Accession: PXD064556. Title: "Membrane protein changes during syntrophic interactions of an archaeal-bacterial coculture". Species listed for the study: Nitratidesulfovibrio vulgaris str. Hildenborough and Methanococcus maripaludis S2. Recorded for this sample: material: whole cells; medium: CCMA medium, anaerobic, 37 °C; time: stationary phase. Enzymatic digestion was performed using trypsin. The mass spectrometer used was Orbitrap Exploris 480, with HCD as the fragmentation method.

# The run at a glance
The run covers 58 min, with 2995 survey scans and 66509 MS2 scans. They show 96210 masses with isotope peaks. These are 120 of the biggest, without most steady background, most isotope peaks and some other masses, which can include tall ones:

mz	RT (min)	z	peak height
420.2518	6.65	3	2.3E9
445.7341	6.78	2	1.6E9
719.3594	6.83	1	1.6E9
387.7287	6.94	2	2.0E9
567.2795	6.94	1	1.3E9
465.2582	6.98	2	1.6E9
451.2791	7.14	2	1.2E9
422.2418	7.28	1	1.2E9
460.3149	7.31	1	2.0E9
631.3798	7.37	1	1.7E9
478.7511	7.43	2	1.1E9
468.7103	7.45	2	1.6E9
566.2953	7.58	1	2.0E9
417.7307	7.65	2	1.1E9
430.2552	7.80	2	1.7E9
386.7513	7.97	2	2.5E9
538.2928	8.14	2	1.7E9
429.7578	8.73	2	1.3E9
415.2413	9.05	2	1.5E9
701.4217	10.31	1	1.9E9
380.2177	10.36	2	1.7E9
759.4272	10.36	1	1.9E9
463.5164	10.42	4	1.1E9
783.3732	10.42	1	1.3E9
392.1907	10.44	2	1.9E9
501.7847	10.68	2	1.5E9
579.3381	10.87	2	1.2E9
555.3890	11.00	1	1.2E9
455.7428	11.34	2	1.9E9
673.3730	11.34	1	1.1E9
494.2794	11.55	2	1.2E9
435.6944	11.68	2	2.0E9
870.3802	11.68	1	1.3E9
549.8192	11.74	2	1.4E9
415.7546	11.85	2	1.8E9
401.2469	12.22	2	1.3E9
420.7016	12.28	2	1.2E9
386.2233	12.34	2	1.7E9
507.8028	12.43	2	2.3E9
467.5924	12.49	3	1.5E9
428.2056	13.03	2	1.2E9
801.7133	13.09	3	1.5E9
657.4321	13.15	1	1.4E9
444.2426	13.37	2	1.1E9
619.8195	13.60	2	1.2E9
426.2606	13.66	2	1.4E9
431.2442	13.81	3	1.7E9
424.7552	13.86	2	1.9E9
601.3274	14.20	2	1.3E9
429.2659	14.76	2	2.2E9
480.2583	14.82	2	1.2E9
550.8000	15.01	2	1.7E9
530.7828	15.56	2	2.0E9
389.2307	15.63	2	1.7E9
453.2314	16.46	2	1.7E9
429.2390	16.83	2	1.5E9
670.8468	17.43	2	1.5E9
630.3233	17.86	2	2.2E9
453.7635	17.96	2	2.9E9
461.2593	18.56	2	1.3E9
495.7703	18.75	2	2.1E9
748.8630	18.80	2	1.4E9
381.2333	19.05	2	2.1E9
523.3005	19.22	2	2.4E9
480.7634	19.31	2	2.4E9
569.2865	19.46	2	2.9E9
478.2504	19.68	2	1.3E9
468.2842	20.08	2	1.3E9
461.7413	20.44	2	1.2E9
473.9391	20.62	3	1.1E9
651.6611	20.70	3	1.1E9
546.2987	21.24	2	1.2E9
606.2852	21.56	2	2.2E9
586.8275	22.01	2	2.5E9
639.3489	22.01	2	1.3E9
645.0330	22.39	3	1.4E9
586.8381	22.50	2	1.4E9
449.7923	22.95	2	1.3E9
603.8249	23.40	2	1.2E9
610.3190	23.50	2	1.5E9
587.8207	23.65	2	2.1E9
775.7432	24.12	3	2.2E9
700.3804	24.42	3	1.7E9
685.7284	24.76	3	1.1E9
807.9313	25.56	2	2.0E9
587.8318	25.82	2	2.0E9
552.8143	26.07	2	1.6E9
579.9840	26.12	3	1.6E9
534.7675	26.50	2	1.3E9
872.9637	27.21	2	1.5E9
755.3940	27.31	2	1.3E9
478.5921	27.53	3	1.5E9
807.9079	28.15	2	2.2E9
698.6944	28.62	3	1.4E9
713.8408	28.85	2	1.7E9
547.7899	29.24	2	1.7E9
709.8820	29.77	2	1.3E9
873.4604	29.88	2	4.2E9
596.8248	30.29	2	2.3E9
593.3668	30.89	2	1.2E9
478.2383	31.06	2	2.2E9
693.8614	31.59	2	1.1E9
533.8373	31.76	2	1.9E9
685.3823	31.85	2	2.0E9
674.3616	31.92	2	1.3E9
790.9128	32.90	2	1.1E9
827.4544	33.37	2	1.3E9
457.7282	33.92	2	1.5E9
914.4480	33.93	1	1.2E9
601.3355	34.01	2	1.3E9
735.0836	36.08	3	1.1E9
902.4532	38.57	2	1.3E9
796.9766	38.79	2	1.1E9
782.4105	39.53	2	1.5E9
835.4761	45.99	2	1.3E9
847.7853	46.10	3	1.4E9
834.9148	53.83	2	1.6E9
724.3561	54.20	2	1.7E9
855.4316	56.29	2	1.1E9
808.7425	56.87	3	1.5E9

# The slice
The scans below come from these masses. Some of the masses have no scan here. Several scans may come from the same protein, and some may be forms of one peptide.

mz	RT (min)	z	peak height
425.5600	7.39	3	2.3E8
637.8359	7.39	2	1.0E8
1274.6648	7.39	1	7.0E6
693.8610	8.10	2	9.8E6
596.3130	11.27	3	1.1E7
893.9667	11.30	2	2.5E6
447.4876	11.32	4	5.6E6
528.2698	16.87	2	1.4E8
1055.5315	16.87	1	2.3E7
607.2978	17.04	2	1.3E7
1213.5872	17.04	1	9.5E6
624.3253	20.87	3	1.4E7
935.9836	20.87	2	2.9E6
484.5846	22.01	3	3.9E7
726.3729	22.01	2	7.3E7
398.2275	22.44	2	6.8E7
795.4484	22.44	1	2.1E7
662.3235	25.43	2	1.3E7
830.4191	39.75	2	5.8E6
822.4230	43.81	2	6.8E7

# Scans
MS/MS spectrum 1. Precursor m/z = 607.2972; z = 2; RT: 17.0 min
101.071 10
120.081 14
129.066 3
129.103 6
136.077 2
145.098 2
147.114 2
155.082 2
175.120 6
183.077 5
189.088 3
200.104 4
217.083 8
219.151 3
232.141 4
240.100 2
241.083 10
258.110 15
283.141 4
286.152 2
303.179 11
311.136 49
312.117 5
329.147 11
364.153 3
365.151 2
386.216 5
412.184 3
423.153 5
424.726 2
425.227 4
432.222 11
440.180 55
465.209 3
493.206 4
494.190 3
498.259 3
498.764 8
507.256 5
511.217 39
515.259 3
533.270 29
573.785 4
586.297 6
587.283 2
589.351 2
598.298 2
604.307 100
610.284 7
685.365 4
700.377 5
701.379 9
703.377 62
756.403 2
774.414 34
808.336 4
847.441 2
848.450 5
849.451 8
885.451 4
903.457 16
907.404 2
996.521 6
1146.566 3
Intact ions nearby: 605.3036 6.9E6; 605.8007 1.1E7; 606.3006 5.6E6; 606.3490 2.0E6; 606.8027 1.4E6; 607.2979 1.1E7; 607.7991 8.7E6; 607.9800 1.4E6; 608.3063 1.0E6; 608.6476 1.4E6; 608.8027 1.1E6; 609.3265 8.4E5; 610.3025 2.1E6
Assignments: 101.07 = imm. Q, 129.07 = internal AG, 155.08 = a2, 175.12 = y1, 183.08 = b2, 200.10 = internal AQ, 232.14 = y2, 240.10 = internal QE-H2O, 258.11 = internal QE, 283.14 = a3, 286.15 = y3-NH3, 303.18 = y3, 311.14 = b3, 329.15 = internal AQE, 412.18 = a4, 423.15 = b4-NH3, 432.22 = y4, 440.18 = b4, 493.21 = b5-H2O, 494.19 = b5-NH3, 507.26 = y10-H2O^2+, 511.22 = b5, 515.26 = y5-H2O, 533.27 = y5, 586.30 = y6-H2O, 587.28 = y6-NH3, 604.31 = y6, 610.28 = b6, 685.37 = y7-H2O, 703.38 = y7, 756.40 = y8-H2O, 774.41 = y8, 885.45 = y9-H2O, 903.46 = y9
Candidate sequences:
#1 (pyro)-QAQEAVATEAGR (99%)
From: Small ribosomal subunit protein uS2 (rpsB, Q72DQ5, Nitratidesulfovibrio vulgaris)

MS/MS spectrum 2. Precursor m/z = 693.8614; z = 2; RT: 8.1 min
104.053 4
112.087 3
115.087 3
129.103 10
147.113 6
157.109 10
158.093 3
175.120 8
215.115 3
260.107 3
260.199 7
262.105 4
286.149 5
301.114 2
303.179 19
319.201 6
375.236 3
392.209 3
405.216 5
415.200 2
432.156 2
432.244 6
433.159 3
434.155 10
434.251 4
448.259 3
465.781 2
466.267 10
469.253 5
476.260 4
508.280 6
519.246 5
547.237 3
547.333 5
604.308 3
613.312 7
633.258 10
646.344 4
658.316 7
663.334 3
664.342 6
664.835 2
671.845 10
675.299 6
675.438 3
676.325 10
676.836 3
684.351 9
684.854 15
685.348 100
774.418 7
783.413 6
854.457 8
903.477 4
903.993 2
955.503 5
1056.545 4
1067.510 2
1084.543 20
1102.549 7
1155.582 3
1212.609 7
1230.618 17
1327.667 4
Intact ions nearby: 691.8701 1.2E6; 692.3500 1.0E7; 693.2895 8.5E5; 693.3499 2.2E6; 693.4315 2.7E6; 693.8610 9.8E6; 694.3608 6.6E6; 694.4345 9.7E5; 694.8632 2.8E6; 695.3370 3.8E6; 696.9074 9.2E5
Relative to scan 1, this peptide measures about 173.13 Da heavier. Recurring here: that scan's y1, y3, y6 and y8. Shifted by that mass: that scan's b4 to 613.31 (b5 here), b5 to 684.35 (b6 here), b6 to 783.41 (b7 here).
Assignments: 112.09 = imm. R-NH3, 157.11 = y1-H2O, 158.09 = y1-NH3, 175.12 = y1, 215.12 = y2-NH3, 286.15 = y3-NH3, 303.18 = y3, 392.21 = b7^2+, 415.20 = y4-NH3, 469.25 = b9-H2O^2+, 604.31 = y6, 613.31 = b5, 684.35 = b6, 684.85 = precursor-H2O^2+, 685.35 = precursor-NH3^2+, 774.42 = y8, 783.41 = b7, 854.46 = b8, 955.50 = b9, 1056.55 = a10, 1067.51 = b10-NH3, 1084.54 = b10, 1102.55 = y11, 1155.58 = b11, 1212.61 = b12, 1230.62 = y12
Candidate sequences:
#1 RQAQEAVATEAGR (99%)
From: Small ribosomal subunit protein uS2 (rpsB, Q72DQ5, Nitratidesulfovibrio vulgaris)

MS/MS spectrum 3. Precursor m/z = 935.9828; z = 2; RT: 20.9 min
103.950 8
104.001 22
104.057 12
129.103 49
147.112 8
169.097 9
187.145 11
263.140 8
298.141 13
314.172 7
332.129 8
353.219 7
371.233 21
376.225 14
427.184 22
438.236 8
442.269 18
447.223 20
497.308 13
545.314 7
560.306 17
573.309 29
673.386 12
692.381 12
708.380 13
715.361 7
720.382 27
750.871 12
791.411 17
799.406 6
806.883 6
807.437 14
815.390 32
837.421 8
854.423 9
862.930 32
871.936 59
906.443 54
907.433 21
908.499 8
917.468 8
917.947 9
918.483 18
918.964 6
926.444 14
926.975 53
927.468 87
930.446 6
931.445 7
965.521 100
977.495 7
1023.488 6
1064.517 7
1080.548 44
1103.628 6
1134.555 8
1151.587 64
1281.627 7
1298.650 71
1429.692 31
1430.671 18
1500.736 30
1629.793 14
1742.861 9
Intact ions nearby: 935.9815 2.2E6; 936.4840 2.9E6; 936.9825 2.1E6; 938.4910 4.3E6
Assignments: 129.10 = y1-H2O, 147.11 = y1, 314.17 = internal LEA, 332.13 = internal EAM, 353.22 = b3-H2O, 371.23 = b3, 438.24 = y3, 442.27 = b4, 545.31 = a5, 573.31 = b5, 692.38 = a6, 708.38 = y5, 715.36 = y12^2+, 720.38 = b6, 750.87 = y13^2+, 791.41 = b7, 806.88 = y14-NH3^2+, 807.44 = y6, 815.39 = y14^2+, 854.42 = b15-NH3^2+, 862.93 = b15^2+, 871.94 = y15^2+, 906.44 = b8, 908.50 = y7, 926.98 = precursor-H2O^2+, 927.47 = precursor-NH3^2+, 965.52 = y8, 1064.52 = b10, 1080.55 = y9, 1134.56 = y10-NH3, 1151.59 = y10, 1281.63 = y11-NH3, 1298.65 = y11, 1429.69 = y12, 1500.74 = y13, 1629.79 = y14, 1742.86 = y15
Candidate sequences:
#1 KLEAMFADGTVNRYQK (99%)
From: Small ribosomal subunit protein uS2 (rpsB, Q72DQ5, Nitratidesulfovibrio vulgaris)

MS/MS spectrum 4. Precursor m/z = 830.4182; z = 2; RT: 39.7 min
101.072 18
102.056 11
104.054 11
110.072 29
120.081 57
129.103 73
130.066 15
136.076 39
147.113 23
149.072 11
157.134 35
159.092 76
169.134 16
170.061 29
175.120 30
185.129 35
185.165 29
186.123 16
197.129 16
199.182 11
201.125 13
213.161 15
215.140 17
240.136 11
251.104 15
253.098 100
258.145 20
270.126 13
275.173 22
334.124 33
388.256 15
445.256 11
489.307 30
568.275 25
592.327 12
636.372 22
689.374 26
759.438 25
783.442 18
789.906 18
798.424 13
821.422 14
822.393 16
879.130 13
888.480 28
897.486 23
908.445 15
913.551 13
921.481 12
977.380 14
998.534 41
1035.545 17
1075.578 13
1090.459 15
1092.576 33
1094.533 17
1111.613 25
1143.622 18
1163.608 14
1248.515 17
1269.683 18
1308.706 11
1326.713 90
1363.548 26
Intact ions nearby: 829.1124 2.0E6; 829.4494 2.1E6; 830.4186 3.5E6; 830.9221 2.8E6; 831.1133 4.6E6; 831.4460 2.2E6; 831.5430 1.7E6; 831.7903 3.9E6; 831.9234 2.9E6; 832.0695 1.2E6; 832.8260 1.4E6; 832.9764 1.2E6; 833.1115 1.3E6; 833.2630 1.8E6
Assignments: 101.07 = imm. Q, 104.05 = imm. M, 120.08 = imm. F, 129.10 = y1-H2O, 147.11 = y1, 159.09 = imm. W, 258.15 = y2-NH3, 270.13 = b2-CH4SO, 275.17 = y2, 334.12 = b2, 388.26 = y3, 489.31 = y4, 636.37 = y5, 783.44 = y6, 897.49 = y7, 998.53 = y8, 1111.61 = y9, 1269.68 = y11, 1308.71 = y12-H2O, 1326.71 = y12
Candidate sequences:
#1 WM(ox)GGTLTNFFTIQK (99%)
From: Small ribosomal subunit protein uS2 (rpsB, Q72DQ5, Nitratidesulfovibrio vulgaris)

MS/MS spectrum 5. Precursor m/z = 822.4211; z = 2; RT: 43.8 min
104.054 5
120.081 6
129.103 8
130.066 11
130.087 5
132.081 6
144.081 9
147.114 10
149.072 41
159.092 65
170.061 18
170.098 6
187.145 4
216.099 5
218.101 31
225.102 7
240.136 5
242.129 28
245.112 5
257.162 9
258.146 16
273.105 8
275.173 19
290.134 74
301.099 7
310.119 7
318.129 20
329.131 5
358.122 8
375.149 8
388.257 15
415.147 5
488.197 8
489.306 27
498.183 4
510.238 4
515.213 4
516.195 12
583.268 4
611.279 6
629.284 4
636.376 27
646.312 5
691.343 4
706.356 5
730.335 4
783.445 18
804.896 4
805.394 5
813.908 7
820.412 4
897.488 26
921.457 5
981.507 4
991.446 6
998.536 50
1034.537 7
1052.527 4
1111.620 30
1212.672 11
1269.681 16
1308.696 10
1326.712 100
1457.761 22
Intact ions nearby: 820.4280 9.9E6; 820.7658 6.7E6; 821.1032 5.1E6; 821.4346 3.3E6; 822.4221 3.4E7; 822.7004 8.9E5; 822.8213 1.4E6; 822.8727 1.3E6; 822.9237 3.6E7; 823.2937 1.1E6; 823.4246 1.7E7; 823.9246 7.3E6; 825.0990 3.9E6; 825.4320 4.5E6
Against scan 4, this peptide measures about 15.99 Da lighter. Shared peaks include that scan's y4, y5, y6, y7, y8, y9, y11 and y12. Moved by the same mass: scan 4's b2 to 318.13.
Assignments: 104.05 = imm. M, 120.08 = imm. F, 129.10 = y1-H2O, 130.09 = y1-NH3, 147.11 = y1, 159.09 = imm. W, 216.10 = internal TN, 257.16 = y2-H2O, 258.15 = y2-NH3, 275.17 = y2, 290.13 = a2, 318.13 = b2, 375.15 = b3, 388.26 = y3, 489.31 = y4, 510.24 = internal TNFF, 515.21 = b5-H2O, 636.38 = y5, 783.45 = y6, 813.91 = precursor-NH3^2+, 897.49 = y7, 981.51 = y8-NH3, 991.45 = b9-NH3, 998.54 = y8, 1111.62 = y9, 1212.67 = y10, 1269.68 = y11, 1308.70 = y12-H2O, 1326.71 = y12, 1457.76 = y13
Candidate sequences:
#1 WMGGTLTNFFTIQK (99%)
From: Small ribosomal subunit protein uS2 (rpsB, Q72DQ5, Nitratidesulfovibrio vulgaris)

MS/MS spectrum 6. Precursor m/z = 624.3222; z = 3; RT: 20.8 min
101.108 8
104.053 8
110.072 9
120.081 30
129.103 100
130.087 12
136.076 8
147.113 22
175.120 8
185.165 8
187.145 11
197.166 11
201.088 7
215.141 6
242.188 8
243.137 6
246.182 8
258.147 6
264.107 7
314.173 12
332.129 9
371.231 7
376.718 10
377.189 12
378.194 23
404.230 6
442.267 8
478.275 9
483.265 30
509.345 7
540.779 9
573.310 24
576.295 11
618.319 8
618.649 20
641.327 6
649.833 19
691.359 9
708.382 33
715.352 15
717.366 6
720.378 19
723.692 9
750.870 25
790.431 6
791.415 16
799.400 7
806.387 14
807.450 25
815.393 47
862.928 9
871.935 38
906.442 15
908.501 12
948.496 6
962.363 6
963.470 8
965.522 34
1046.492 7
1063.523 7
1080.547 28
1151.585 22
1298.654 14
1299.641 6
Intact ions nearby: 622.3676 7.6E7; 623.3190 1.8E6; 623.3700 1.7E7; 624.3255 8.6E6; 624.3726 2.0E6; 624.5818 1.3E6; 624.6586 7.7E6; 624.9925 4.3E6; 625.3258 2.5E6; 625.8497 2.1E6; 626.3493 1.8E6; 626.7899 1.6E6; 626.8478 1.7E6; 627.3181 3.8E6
The same neutral mass as scan 3, in a different charge state and at about the same time. Recurring here: that scan's y8, y9, y10, y11, y12^2+, y13^2+, y14^2+ and y15^2+.
Assignments: 101.11 = a1, 104.05 = imm. M, 120.08 = imm. F, 129.10 = y1-H2O, 130.09 = y1-NH3, 136.08 = imm. Y, 147.11 = y1, 201.09 = internal EA, 215.14 = internal LE-CO, 242.19 = b2, 243.14 = internal LE, 258.15 = y2-NH3, 314.17 = internal LEA, 332.13 = internal EAM, 371.23 = b3, 404.23 = y6^2+, 442.27 = b4, 483.27 = y8^2+, 540.78 = y9^2+, 573.31 = b5, 576.30 = y10^2+, 618.32 = precursor-H2O^3+, 618.65 = precursor-NH3^3+, 649.83 = y11^2+, 691.36 = y5-NH3, 708.38 = y5, 715.35 = y12^2+, 717.37 = b13^2+, 720.38 = b6, 750.87 = y13^2+, 790.43 = y6-NH3, 791.42 = b7, 806.39 = y14-H2O^2+, 807.45 = y6, 815.39 = y14^2+, 862.93 = b15^2+, 871.94 = y15^2+, 906.44 = b8, 908.50 = y7, 948.50 = y8-NH3, 963.47 = b9, 965.52 = y8, 1063.52 = y9-NH3, 1080.55 = y9, 1151.59 = y10, 1298.65 = y11
Candidate sequences:
#1 KLEAMFADGTVNRYQK (99%)
From: Small ribosomal subunit protein uS2 (rpsB, Q72DQ5, Nitratidesulfovibrio vulgaris)

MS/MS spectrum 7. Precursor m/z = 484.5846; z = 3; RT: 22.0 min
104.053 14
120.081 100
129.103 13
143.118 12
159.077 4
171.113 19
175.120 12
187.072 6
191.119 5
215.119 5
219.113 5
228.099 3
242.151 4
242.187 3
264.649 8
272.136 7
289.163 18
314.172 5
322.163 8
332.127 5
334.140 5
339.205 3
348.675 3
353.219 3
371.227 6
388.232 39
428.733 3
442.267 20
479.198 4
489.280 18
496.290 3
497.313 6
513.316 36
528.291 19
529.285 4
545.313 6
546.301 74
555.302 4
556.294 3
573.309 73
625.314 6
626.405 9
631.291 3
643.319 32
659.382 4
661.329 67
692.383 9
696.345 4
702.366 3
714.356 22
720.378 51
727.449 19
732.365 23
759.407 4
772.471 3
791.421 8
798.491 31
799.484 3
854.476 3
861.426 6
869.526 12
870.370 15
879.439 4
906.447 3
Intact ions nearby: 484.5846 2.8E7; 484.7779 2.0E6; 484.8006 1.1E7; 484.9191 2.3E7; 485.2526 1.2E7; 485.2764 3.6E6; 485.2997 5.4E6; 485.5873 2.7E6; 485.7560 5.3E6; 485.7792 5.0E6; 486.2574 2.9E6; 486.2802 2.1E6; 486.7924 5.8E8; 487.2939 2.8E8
Against scan 6, the neutral mass is about 419.21 Da lighter. Recurring here: scan 6's b2, b3, b4, b5, b6, b7 and b8. Shifted by that mass: that scan's y5 to 289.16 (y2 here), y6 to 388.23 (y3 here), y7 to 489.28 (y4 here), y8 to 546.30 (y5 here), y9 to 661.33 (y6 here).
Assignments: 104.05 = imm. M, 120.08 = imm. F, 159.08 = internal GT, 175.12 = y1, 187.07 = internal AD, 191.12 = internal FA-CO, 219.11 = internal FA, 242.19 = b2, 264.65 = y5-H2O^2+, 272.14 = y2-NH3, 289.16 = y2, 314.17 = internal LEA, 322.16 = y6-H2O^2+, 332.13 = internal EAM, 334.14 = internal FAD, 353.22 = b3-H2O, 371.23 = b3, 388.23 = y3, 442.27 = b4, 479.20 = internal EAMF, 489.28 = y4, 528.29 = y5-H2O, 545.31 = a5, 546.30 = y5, 555.30 = b5-H2O, 573.31 = b5, 643.32 = y6-H2O, 661.33 = y6, 692.38 = a6, 702.37 = b6-H2O, 714.36 = y7-H2O, 720.38 = b6, 732.37 = y7, 791.42 = b7, 861.43 = y8-H2O, 879.44 = y8, 906.45 = b8
Candidate sequences:
#1 KLEAMFADGTVNR (99%)
From: Small ribosomal subunit protein uS2 (rpsB, Q72DQ5, Nitratidesulfovibrio vulgaris)
Probable second peptide in the scan: VAATLPQIR (2+), giving 171.11 = b2, 242.15 = b3, 513.32 = y4, 626.41 = y5, 727.45 = y6, 798.49 = y7, 869.53 = y8

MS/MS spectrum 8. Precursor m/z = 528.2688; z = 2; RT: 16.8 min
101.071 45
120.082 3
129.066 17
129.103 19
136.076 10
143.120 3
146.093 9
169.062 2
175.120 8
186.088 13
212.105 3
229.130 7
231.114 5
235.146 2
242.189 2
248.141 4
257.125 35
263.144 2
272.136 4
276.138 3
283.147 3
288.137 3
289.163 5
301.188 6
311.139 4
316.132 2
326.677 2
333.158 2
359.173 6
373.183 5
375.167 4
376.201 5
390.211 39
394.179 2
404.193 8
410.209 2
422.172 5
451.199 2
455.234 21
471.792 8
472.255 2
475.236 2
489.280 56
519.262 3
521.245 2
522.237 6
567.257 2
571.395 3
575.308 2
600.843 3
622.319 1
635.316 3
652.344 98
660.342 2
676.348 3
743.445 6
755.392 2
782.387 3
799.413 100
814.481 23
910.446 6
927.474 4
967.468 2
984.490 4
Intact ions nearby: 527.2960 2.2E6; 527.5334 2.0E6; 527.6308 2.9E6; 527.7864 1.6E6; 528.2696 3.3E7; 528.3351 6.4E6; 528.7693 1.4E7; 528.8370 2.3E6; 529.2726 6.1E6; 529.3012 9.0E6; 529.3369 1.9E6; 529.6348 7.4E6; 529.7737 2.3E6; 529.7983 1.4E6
Assignments: 101.07 = a2, 120.08 = imm. F, 129.07 = b2, 136.08 = imm. Y, 175.12 = y1, 186.09 = internal GQ, 229.13 = a3, 248.14 = internal QF-CO, 257.13 = b3, 272.14 = y2-NH3, 276.14 = internal QF, 283.15 = internal FY-CO, 289.16 = y2, 311.14 = internal FY, 326.68 = y5^2+, 333.16 = internal GQF, 373.18 = y3-NH3, 376.20 = a4, 390.21 = y3, 404.19 = b4, 410.21 = internal FYV, 455.23 = y7-H2O^2+, 472.26 = y4-NH3, 489.28 = y4, 519.26 = precursor-H2O^2+, 567.26 = b5, 635.32 = y5-NH3, 652.34 = y5, 782.39 = y6-NH3, 799.41 = y6, 910.45 = y7-NH3, 927.47 = y7, 967.47 = y8-NH3, 984.49 = y8
Candidate sequences:
#1 AGQFYVTNR (99%)
From: Small ribosomal subunit protein uS2 (rpsB, Q72DQ5, Nitratidesulfovibrio vulgaris)

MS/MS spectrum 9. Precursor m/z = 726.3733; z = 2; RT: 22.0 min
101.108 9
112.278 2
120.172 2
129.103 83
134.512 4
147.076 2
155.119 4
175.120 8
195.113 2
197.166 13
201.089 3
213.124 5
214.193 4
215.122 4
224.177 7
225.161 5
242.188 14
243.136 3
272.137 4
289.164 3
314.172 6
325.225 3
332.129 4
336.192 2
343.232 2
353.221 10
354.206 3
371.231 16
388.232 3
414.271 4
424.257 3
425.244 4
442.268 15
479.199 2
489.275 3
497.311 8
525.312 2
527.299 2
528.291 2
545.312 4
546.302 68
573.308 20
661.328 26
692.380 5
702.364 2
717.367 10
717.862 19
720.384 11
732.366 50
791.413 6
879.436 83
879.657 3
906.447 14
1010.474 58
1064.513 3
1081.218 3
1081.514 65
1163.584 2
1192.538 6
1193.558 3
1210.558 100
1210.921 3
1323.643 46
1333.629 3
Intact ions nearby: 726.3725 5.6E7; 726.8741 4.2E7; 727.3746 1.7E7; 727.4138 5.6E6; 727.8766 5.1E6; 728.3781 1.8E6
Same neutral mass as scan 7, at another charge and at about the same time. The peaks in common include scan 7's y1, y2, y3, y4, y5, y6, y7 and y8.
Assignments: 101.11 = a1, 175.12 = y1, 201.09 = internal EA, 214.19 = a2, 224.18 = b2-H2O, 225.16 = b2-NH3, 242.19 = b2, 243.14 = internal LE, 272.14 = y2-NH3, 289.16 = y2, 314.17 = internal LEA, 332.13 = internal EAM, 343.23 = a3, 353.22 = b3-H2O, 354.21 = b3-NH3, 371.23 = b3, 388.23 = y3, 414.27 = a4, 424.26 = b4-H2O, 425.24 = b4-NH3, 442.27 = b4, 479.20 = internal EAMF, 489.28 = y4, 528.29 = y5-H2O, 545.31 = a5, 546.30 = y5, 573.31 = b5, 661.33 = y6, 692.38 = a6, 702.36 = b6-H2O, 717.37 = precursor-H2O^2+, 717.86 = precursor-NH3^2+, 720.38 = b6, 732.37 = y7, 791.41 = b7, 879.44 = y8, 906.45 = b8, 1010.47 = y9, 1064.51 = b10, 1081.51 = y10, 1163.58 = b11, 1192.54 = y11-H2O, 1210.56 = y11, 1323.64 = y12
Candidate sequences:
#1 KLEAMFADGTVNR (99%)
From: Small ribosomal subunit protein uS2 (rpsB, Q72DQ5, Nitratidesulfovibrio vulgaris)

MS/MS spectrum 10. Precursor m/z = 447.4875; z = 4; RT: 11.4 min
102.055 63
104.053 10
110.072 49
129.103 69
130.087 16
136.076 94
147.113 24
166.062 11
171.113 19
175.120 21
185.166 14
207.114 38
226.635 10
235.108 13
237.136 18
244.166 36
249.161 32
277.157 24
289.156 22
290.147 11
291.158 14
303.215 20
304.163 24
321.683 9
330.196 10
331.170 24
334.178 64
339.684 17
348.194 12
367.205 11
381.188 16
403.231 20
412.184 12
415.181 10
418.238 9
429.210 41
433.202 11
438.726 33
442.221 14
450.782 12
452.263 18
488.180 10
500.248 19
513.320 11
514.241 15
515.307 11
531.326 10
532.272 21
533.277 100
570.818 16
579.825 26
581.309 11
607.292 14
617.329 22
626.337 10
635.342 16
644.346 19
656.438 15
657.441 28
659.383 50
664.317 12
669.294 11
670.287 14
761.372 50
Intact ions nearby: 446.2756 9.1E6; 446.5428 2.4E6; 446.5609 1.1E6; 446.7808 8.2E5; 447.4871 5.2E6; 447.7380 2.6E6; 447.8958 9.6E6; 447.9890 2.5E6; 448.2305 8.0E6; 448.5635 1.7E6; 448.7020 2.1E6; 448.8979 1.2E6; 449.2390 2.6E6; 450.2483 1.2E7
Assignments: 102.06 = imm. E, 129.10 = y1-H2O, 130.09 = y1-NH3, 147.11 = y1, 244.17 = y2, 330.20 = y6^2+, 412.18 = b4-NH3, 429.21 = b4, 450.78 = y8^2+, 500.25 = b5, 515.31 = y9^2+, 570.82 = y10-H2O^2+, 579.83 = y10^2+, 635.34 = y11-H2O^2+, 644.35 = y11^2+, 659.38 = y6
Candidate sequences:
#1 KGQDAEEELKKASEPK (99%)
From: Small ribosomal subunit protein uS2 (rpsB, Q72DQ5, Nitratidesulfovibrio vulgaris)

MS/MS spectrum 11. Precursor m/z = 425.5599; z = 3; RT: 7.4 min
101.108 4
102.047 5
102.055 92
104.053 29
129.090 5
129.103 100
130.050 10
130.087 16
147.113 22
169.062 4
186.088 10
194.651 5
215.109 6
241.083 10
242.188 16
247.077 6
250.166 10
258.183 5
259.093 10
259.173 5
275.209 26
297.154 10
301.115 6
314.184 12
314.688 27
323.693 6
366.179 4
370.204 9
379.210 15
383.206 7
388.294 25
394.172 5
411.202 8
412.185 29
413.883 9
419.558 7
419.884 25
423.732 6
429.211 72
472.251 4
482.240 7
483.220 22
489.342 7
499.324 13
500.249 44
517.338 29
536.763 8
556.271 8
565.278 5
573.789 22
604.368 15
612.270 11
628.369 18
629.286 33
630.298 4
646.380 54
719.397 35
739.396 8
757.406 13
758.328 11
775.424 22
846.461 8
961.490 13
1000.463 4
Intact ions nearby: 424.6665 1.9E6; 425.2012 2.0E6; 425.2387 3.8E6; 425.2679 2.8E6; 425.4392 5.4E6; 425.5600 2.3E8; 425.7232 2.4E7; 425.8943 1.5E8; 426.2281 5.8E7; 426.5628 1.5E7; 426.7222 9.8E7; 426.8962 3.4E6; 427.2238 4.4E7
Against scan 10, the neutral mass is about 512.26 Da lighter. Shared peaks include scan 10's b4, b5 and y1. Shifted by that mass, divided by the ion's charge: scan 10's y8^2+ to 194.65 (y3^2+ here), y9^2+ to 259.17 (y4^2+ here), y10^2+ to 323.69 (y5^2+ here).
Assignments: 101.11 = a1, 102.06 = imm. E, 129.10 = y1-H2O, 130.09 = y1-NH3, 147.11 = y1, 186.09 = internal GQ, 194.65 = y3^2+, 215.11 = b4^2+, 241.08 = internal EE-H2O, 242.19 = internal LK, 250.17 = y4-H2O^2+, 258.18 = y2-NH3, 259.09 = internal EE, 259.17 = y4^2+, 275.21 = y2, 297.15 = b3-NH3, 301.12 = internal GQD, 314.18 = b3, 314.69 = y5-H2O^2+, 323.69 = y5^2+, 379.21 = y6-H2O^2+, 388.29 = y3, 411.20 = b4-H2O, 412.19 = b4-NH3, 419.56 = precursor-H2O^3+, 419.88 = precursor-NH3^3+, 423.73 = y7^2+, 429.21 = b4, 472.25 = a5, 482.24 = b5-H2O, 483.22 = b5-NH3, 499.32 = y4-H2O, 500.25 = b5, 517.34 = y4, 536.76 = y9-NH3^2+, 556.27 = b10-NH3^2+, 565.28 = y10-NH3^2+, 573.79 = y10^2+, 612.27 = b6-NH3, 628.37 = y5-H2O, 629.29 = b6, 646.38 = y5, 757.41 = y6-H2O, 758.33 = b7, 775.42 = y6, 846.46 = y7, 961.49 = y8, 1000.46 = b9
Candidate sequences:
#1 KGQDAEEELKK (99%)
From: Small ribosomal subunit protein uS2 (rpsB, Q72DQ5, Nitratidesulfovibrio vulgaris)

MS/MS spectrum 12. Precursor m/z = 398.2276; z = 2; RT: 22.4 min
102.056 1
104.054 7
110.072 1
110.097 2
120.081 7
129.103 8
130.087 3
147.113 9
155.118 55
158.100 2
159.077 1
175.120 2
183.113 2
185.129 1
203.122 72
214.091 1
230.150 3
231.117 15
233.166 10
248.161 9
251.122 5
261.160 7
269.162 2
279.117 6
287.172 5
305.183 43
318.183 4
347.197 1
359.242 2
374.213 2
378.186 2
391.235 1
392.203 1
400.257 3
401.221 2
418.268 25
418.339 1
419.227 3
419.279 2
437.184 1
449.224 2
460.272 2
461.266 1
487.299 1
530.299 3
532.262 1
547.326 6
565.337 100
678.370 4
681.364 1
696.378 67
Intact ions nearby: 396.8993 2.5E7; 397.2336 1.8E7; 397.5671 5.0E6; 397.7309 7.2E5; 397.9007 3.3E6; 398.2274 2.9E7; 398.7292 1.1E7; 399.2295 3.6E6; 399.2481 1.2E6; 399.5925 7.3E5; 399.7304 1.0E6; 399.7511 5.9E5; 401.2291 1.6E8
Assignments: 104.05 = imm. M, 120.08 = imm. F, 129.10 = y1-H2O, 130.09 = y1-NH3, 147.11 = y1, 159.08 = internal GT, 203.12 = a2, 230.15 = y2-H2O, 231.12 = b2, 233.17 = internal FI-CO, 248.16 = y2, 251.12 = internal MF-CO, 261.16 = internal FI, 279.12 = internal MF, 287.17 = y3-H2O, 305.18 = y3, 318.18 = internal FIG, 378.19 = b3, 392.20 = internal MFI, 400.26 = y4-H2O, 418.27 = y4, 449.22 = internal MFIG, 547.33 = y5-H2O, 565.34 = y5, 678.37 = y6-H2O, 696.38 = y6
Candidate sequences:
#1 VMFIGTK (99%)
From: Small ribosomal subunit protein uS2 (rpsB, Q72DQ5, Nitratidesulfovibrio vulgaris)

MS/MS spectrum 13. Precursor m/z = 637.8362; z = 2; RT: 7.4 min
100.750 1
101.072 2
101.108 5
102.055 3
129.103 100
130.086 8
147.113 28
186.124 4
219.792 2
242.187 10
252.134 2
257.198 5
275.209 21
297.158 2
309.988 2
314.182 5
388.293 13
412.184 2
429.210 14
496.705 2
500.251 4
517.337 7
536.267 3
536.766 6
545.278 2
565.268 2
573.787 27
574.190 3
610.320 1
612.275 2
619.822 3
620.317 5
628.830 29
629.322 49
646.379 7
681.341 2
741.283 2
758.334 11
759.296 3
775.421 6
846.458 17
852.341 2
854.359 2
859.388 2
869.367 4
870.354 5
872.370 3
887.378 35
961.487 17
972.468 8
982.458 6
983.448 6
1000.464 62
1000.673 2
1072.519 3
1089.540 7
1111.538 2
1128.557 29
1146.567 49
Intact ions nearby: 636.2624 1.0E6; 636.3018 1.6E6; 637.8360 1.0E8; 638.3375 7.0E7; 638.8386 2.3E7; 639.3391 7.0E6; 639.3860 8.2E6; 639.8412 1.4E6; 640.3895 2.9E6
Same neutral mass as scan 11, at another charge and at about the same time. Shared peaks include scan 11's y2, y3, y4, y5, y6, y7, y8 and y10^2+.
Assignments: 101.07 = imm. Q, 101.11 = a1, 102.06 = imm. E, 129.10 = y1-H2O, 130.09 = y1-NH3, 147.11 = y1, 186.12 = b2, 242.19 = internal LK, 257.20 = y2-H2O, 275.21 = y2, 297.16 = b3-NH3, 314.18 = b3, 388.29 = y3, 412.18 = b4-NH3, 429.21 = b4, 500.25 = b5, 517.34 = y4, 536.27 = y9-H2O^2+, 536.77 = y9-NH3^2+, 545.28 = y9^2+, 573.79 = y10^2+, 628.83 = precursor-H2O^2+, 629.32 = precursor-NH3^2+, 646.38 = y5, 758.33 = b7, 775.42 = y6, 846.46 = y7, 859.39 = a8, 869.37 = b8-H2O, 870.35 = b8-NH3, 887.38 = b8, 961.49 = y8, 972.47 = a9, 982.46 = b9-H2O, 1000.46 = b9, 1072.52 = y9-NH3, 1089.54 = y9, 1111.54 = b10-NH3, 1128.56 = b10, 1146.57 = y10
Candidate sequences:
#1 KGQDAEEELKK (99%)
From: Small ribosomal subunit protein uS2 (rpsB, Q72DQ5, Nitratidesulfovibrio vulgaris)

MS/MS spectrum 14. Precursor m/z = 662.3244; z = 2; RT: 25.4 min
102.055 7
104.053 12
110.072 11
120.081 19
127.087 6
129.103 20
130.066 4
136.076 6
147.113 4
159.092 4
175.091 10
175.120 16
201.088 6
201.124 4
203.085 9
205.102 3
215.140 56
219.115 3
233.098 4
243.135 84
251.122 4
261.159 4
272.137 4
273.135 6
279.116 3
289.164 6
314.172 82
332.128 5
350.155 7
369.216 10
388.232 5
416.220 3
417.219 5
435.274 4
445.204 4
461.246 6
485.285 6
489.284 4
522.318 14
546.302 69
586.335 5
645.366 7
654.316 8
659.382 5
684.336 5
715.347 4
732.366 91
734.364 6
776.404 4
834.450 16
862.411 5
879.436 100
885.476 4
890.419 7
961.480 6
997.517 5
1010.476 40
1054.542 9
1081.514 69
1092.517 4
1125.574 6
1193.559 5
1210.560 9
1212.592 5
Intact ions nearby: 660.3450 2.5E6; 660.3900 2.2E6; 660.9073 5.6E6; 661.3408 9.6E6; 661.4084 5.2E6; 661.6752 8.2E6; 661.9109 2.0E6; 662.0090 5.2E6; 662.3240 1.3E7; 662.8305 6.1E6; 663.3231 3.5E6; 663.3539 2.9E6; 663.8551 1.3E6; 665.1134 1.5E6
Against scan 7, this peptide measures about 128.10 Da lighter. Recurring here: that scan's y1, y2, y3, y4, y5, y7 and y8. Shifted by that mass: that scan's b3 to 243.14 (b2 here), b4 to 314.17 (b3 here).
Assignments: 102.06 = imm. E, 104.05 = imm. M, 120.08 = imm. F, 175.09 = internal AM-CO, 175.12 = y1, 201.09 = internal EA, 201.12 = internal TV, 203.09 = internal AM, 215.14 = a2, 219.12 = internal FA, 243.14 = b2, 251.12 = internal MF-CO, 272.14 = y2-NH3, 279.12 = internal MF, 289.16 = y2, 314.17 = b3, 332.13 = internal EAM, 350.16 = internal AMF, 388.23 = y3, 489.28 = y4, 546.30 = y5, 732.37 = y7, 862.41 = y8-NH3, 879.44 = y8, 1010.48 = y9, 1081.51 = y10, 1210.56 = y11
Candidate sequences:
#1 LEAMFADGTVNR (99%)
From: Small ribosomal subunit protein uS2 (rpsB, Q72DQ5, Nitratidesulfovibrio vulgaris)

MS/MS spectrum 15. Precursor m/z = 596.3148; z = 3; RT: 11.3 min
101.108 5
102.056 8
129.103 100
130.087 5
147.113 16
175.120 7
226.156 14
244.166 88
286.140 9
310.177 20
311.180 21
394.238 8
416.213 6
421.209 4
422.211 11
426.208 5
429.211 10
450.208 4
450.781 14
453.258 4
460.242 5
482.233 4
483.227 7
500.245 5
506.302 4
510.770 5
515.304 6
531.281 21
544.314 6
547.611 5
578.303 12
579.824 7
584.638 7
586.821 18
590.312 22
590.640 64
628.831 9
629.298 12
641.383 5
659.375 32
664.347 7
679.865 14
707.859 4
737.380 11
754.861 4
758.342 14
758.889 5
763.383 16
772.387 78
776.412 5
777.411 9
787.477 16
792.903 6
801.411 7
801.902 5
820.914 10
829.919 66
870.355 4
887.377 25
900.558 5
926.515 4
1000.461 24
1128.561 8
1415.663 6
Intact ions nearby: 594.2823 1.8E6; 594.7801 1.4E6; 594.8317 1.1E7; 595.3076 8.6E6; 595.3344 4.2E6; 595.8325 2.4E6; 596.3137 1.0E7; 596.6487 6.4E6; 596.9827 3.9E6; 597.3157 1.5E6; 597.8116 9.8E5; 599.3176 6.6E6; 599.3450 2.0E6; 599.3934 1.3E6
Same neutral mass as scan 10, at another charge and at about the same time. Shared peaks include scan 10's b4, b5, y1, y2, y6, y8^2+, y9^2+ and y10^2+.
Assignments: 101.11 = a1, 102.06 = imm. E, 129.10 = y1-H2O, 130.09 = y1-NH3, 147.11 = y1, 226.16 = y2-H2O, 244.17 = y2, 394.24 = y7^2+, 416.21 = internal KASE, 429.21 = b4, 450.78 = y8^2+, 460.24 = y4, 482.23 = b5-H2O, 483.23 = b5-NH3, 500.25 = b5, 506.30 = y9-H2O^2+, 515.30 = y9^2+, 531.28 = y5, 579.82 = y10^2+, 590.31 = precursor-H2O^3+, 590.64 = precursor-NH3^3+, 628.83 = b11^2+, 629.30 = b6, 659.38 = y6, 664.35 = b12^2+, 679.87 = y12^2+, 707.86 = b13^2+, 737.38 = y13^2+, 758.34 = b7, 763.38 = b14-H2O^2+, 772.39 = b14^2+, 787.48 = y7, 792.90 = y14-NH3^2+, 801.41 = y14^2+, 820.91 = b15^2+, 829.92 = y15^2+, 870.36 = b8-NH3, 887.38 = b8, 900.56 = y8, 1000.46 = b9, 1128.56 = b10
Candidate sequences:
#1 KGQDAEEELKKASEPK (99%)
From: Small ribosomal subunit protein uS2 (rpsB, Q72DQ5, Nitratidesulfovibrio vulgaris)

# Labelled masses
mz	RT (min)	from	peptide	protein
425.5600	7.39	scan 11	KGQDAEEELKK	rpsB
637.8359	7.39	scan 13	KGQDAEEELKK	rpsB
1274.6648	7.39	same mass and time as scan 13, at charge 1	KGQDAEEELKK	rpsB
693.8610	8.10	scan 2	RQAQEAVATEAGR	rpsB
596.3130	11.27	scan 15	KGQDAEEELKKASEPK	rpsB
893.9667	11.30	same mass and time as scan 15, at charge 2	KGQDAEEELKKASEPK	rpsB
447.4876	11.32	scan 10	KGQDAEEELKKASEPK	rpsB
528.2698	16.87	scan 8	AGQFYVTNR	rpsB
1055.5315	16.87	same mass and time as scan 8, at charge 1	AGQFYVTNR	rpsB
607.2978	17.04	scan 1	(pyro)-QAQEAVATEAGR	rpsB
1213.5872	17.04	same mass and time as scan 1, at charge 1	(pyro)-QAQEAVATEAGR	rpsB
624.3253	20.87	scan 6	KLEAMFADGTVNRYQK	rpsB
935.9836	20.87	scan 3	KLEAMFADGTVNRYQK	rpsB
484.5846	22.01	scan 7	KLEAMFADGTVNR	rpsB
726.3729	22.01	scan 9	KLEAMFADGTVNR	rpsB
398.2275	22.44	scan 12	VMFIGTK	rpsB
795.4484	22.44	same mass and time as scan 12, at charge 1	VMFIGTK	rpsB
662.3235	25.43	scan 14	LEAMFADGTVNR	rpsB
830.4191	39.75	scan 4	WM(ox)GGTLTNFFTIQK	rpsB
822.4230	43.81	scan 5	WMGGTLTNFFTIQK	rpsB

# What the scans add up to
- Scans 1, 2, 3, 4, 5, 6, 7, 8, 9, 10, 11, 12, 13, 14 and 15: 10 peptides of Small ribosomal subunit protein uS2 (rpsB, Q72DQ5, Nitratidesulfovibrio vulgaris). These scans cover residues 67-109, 116-131 and 232-247 of its 254 residues.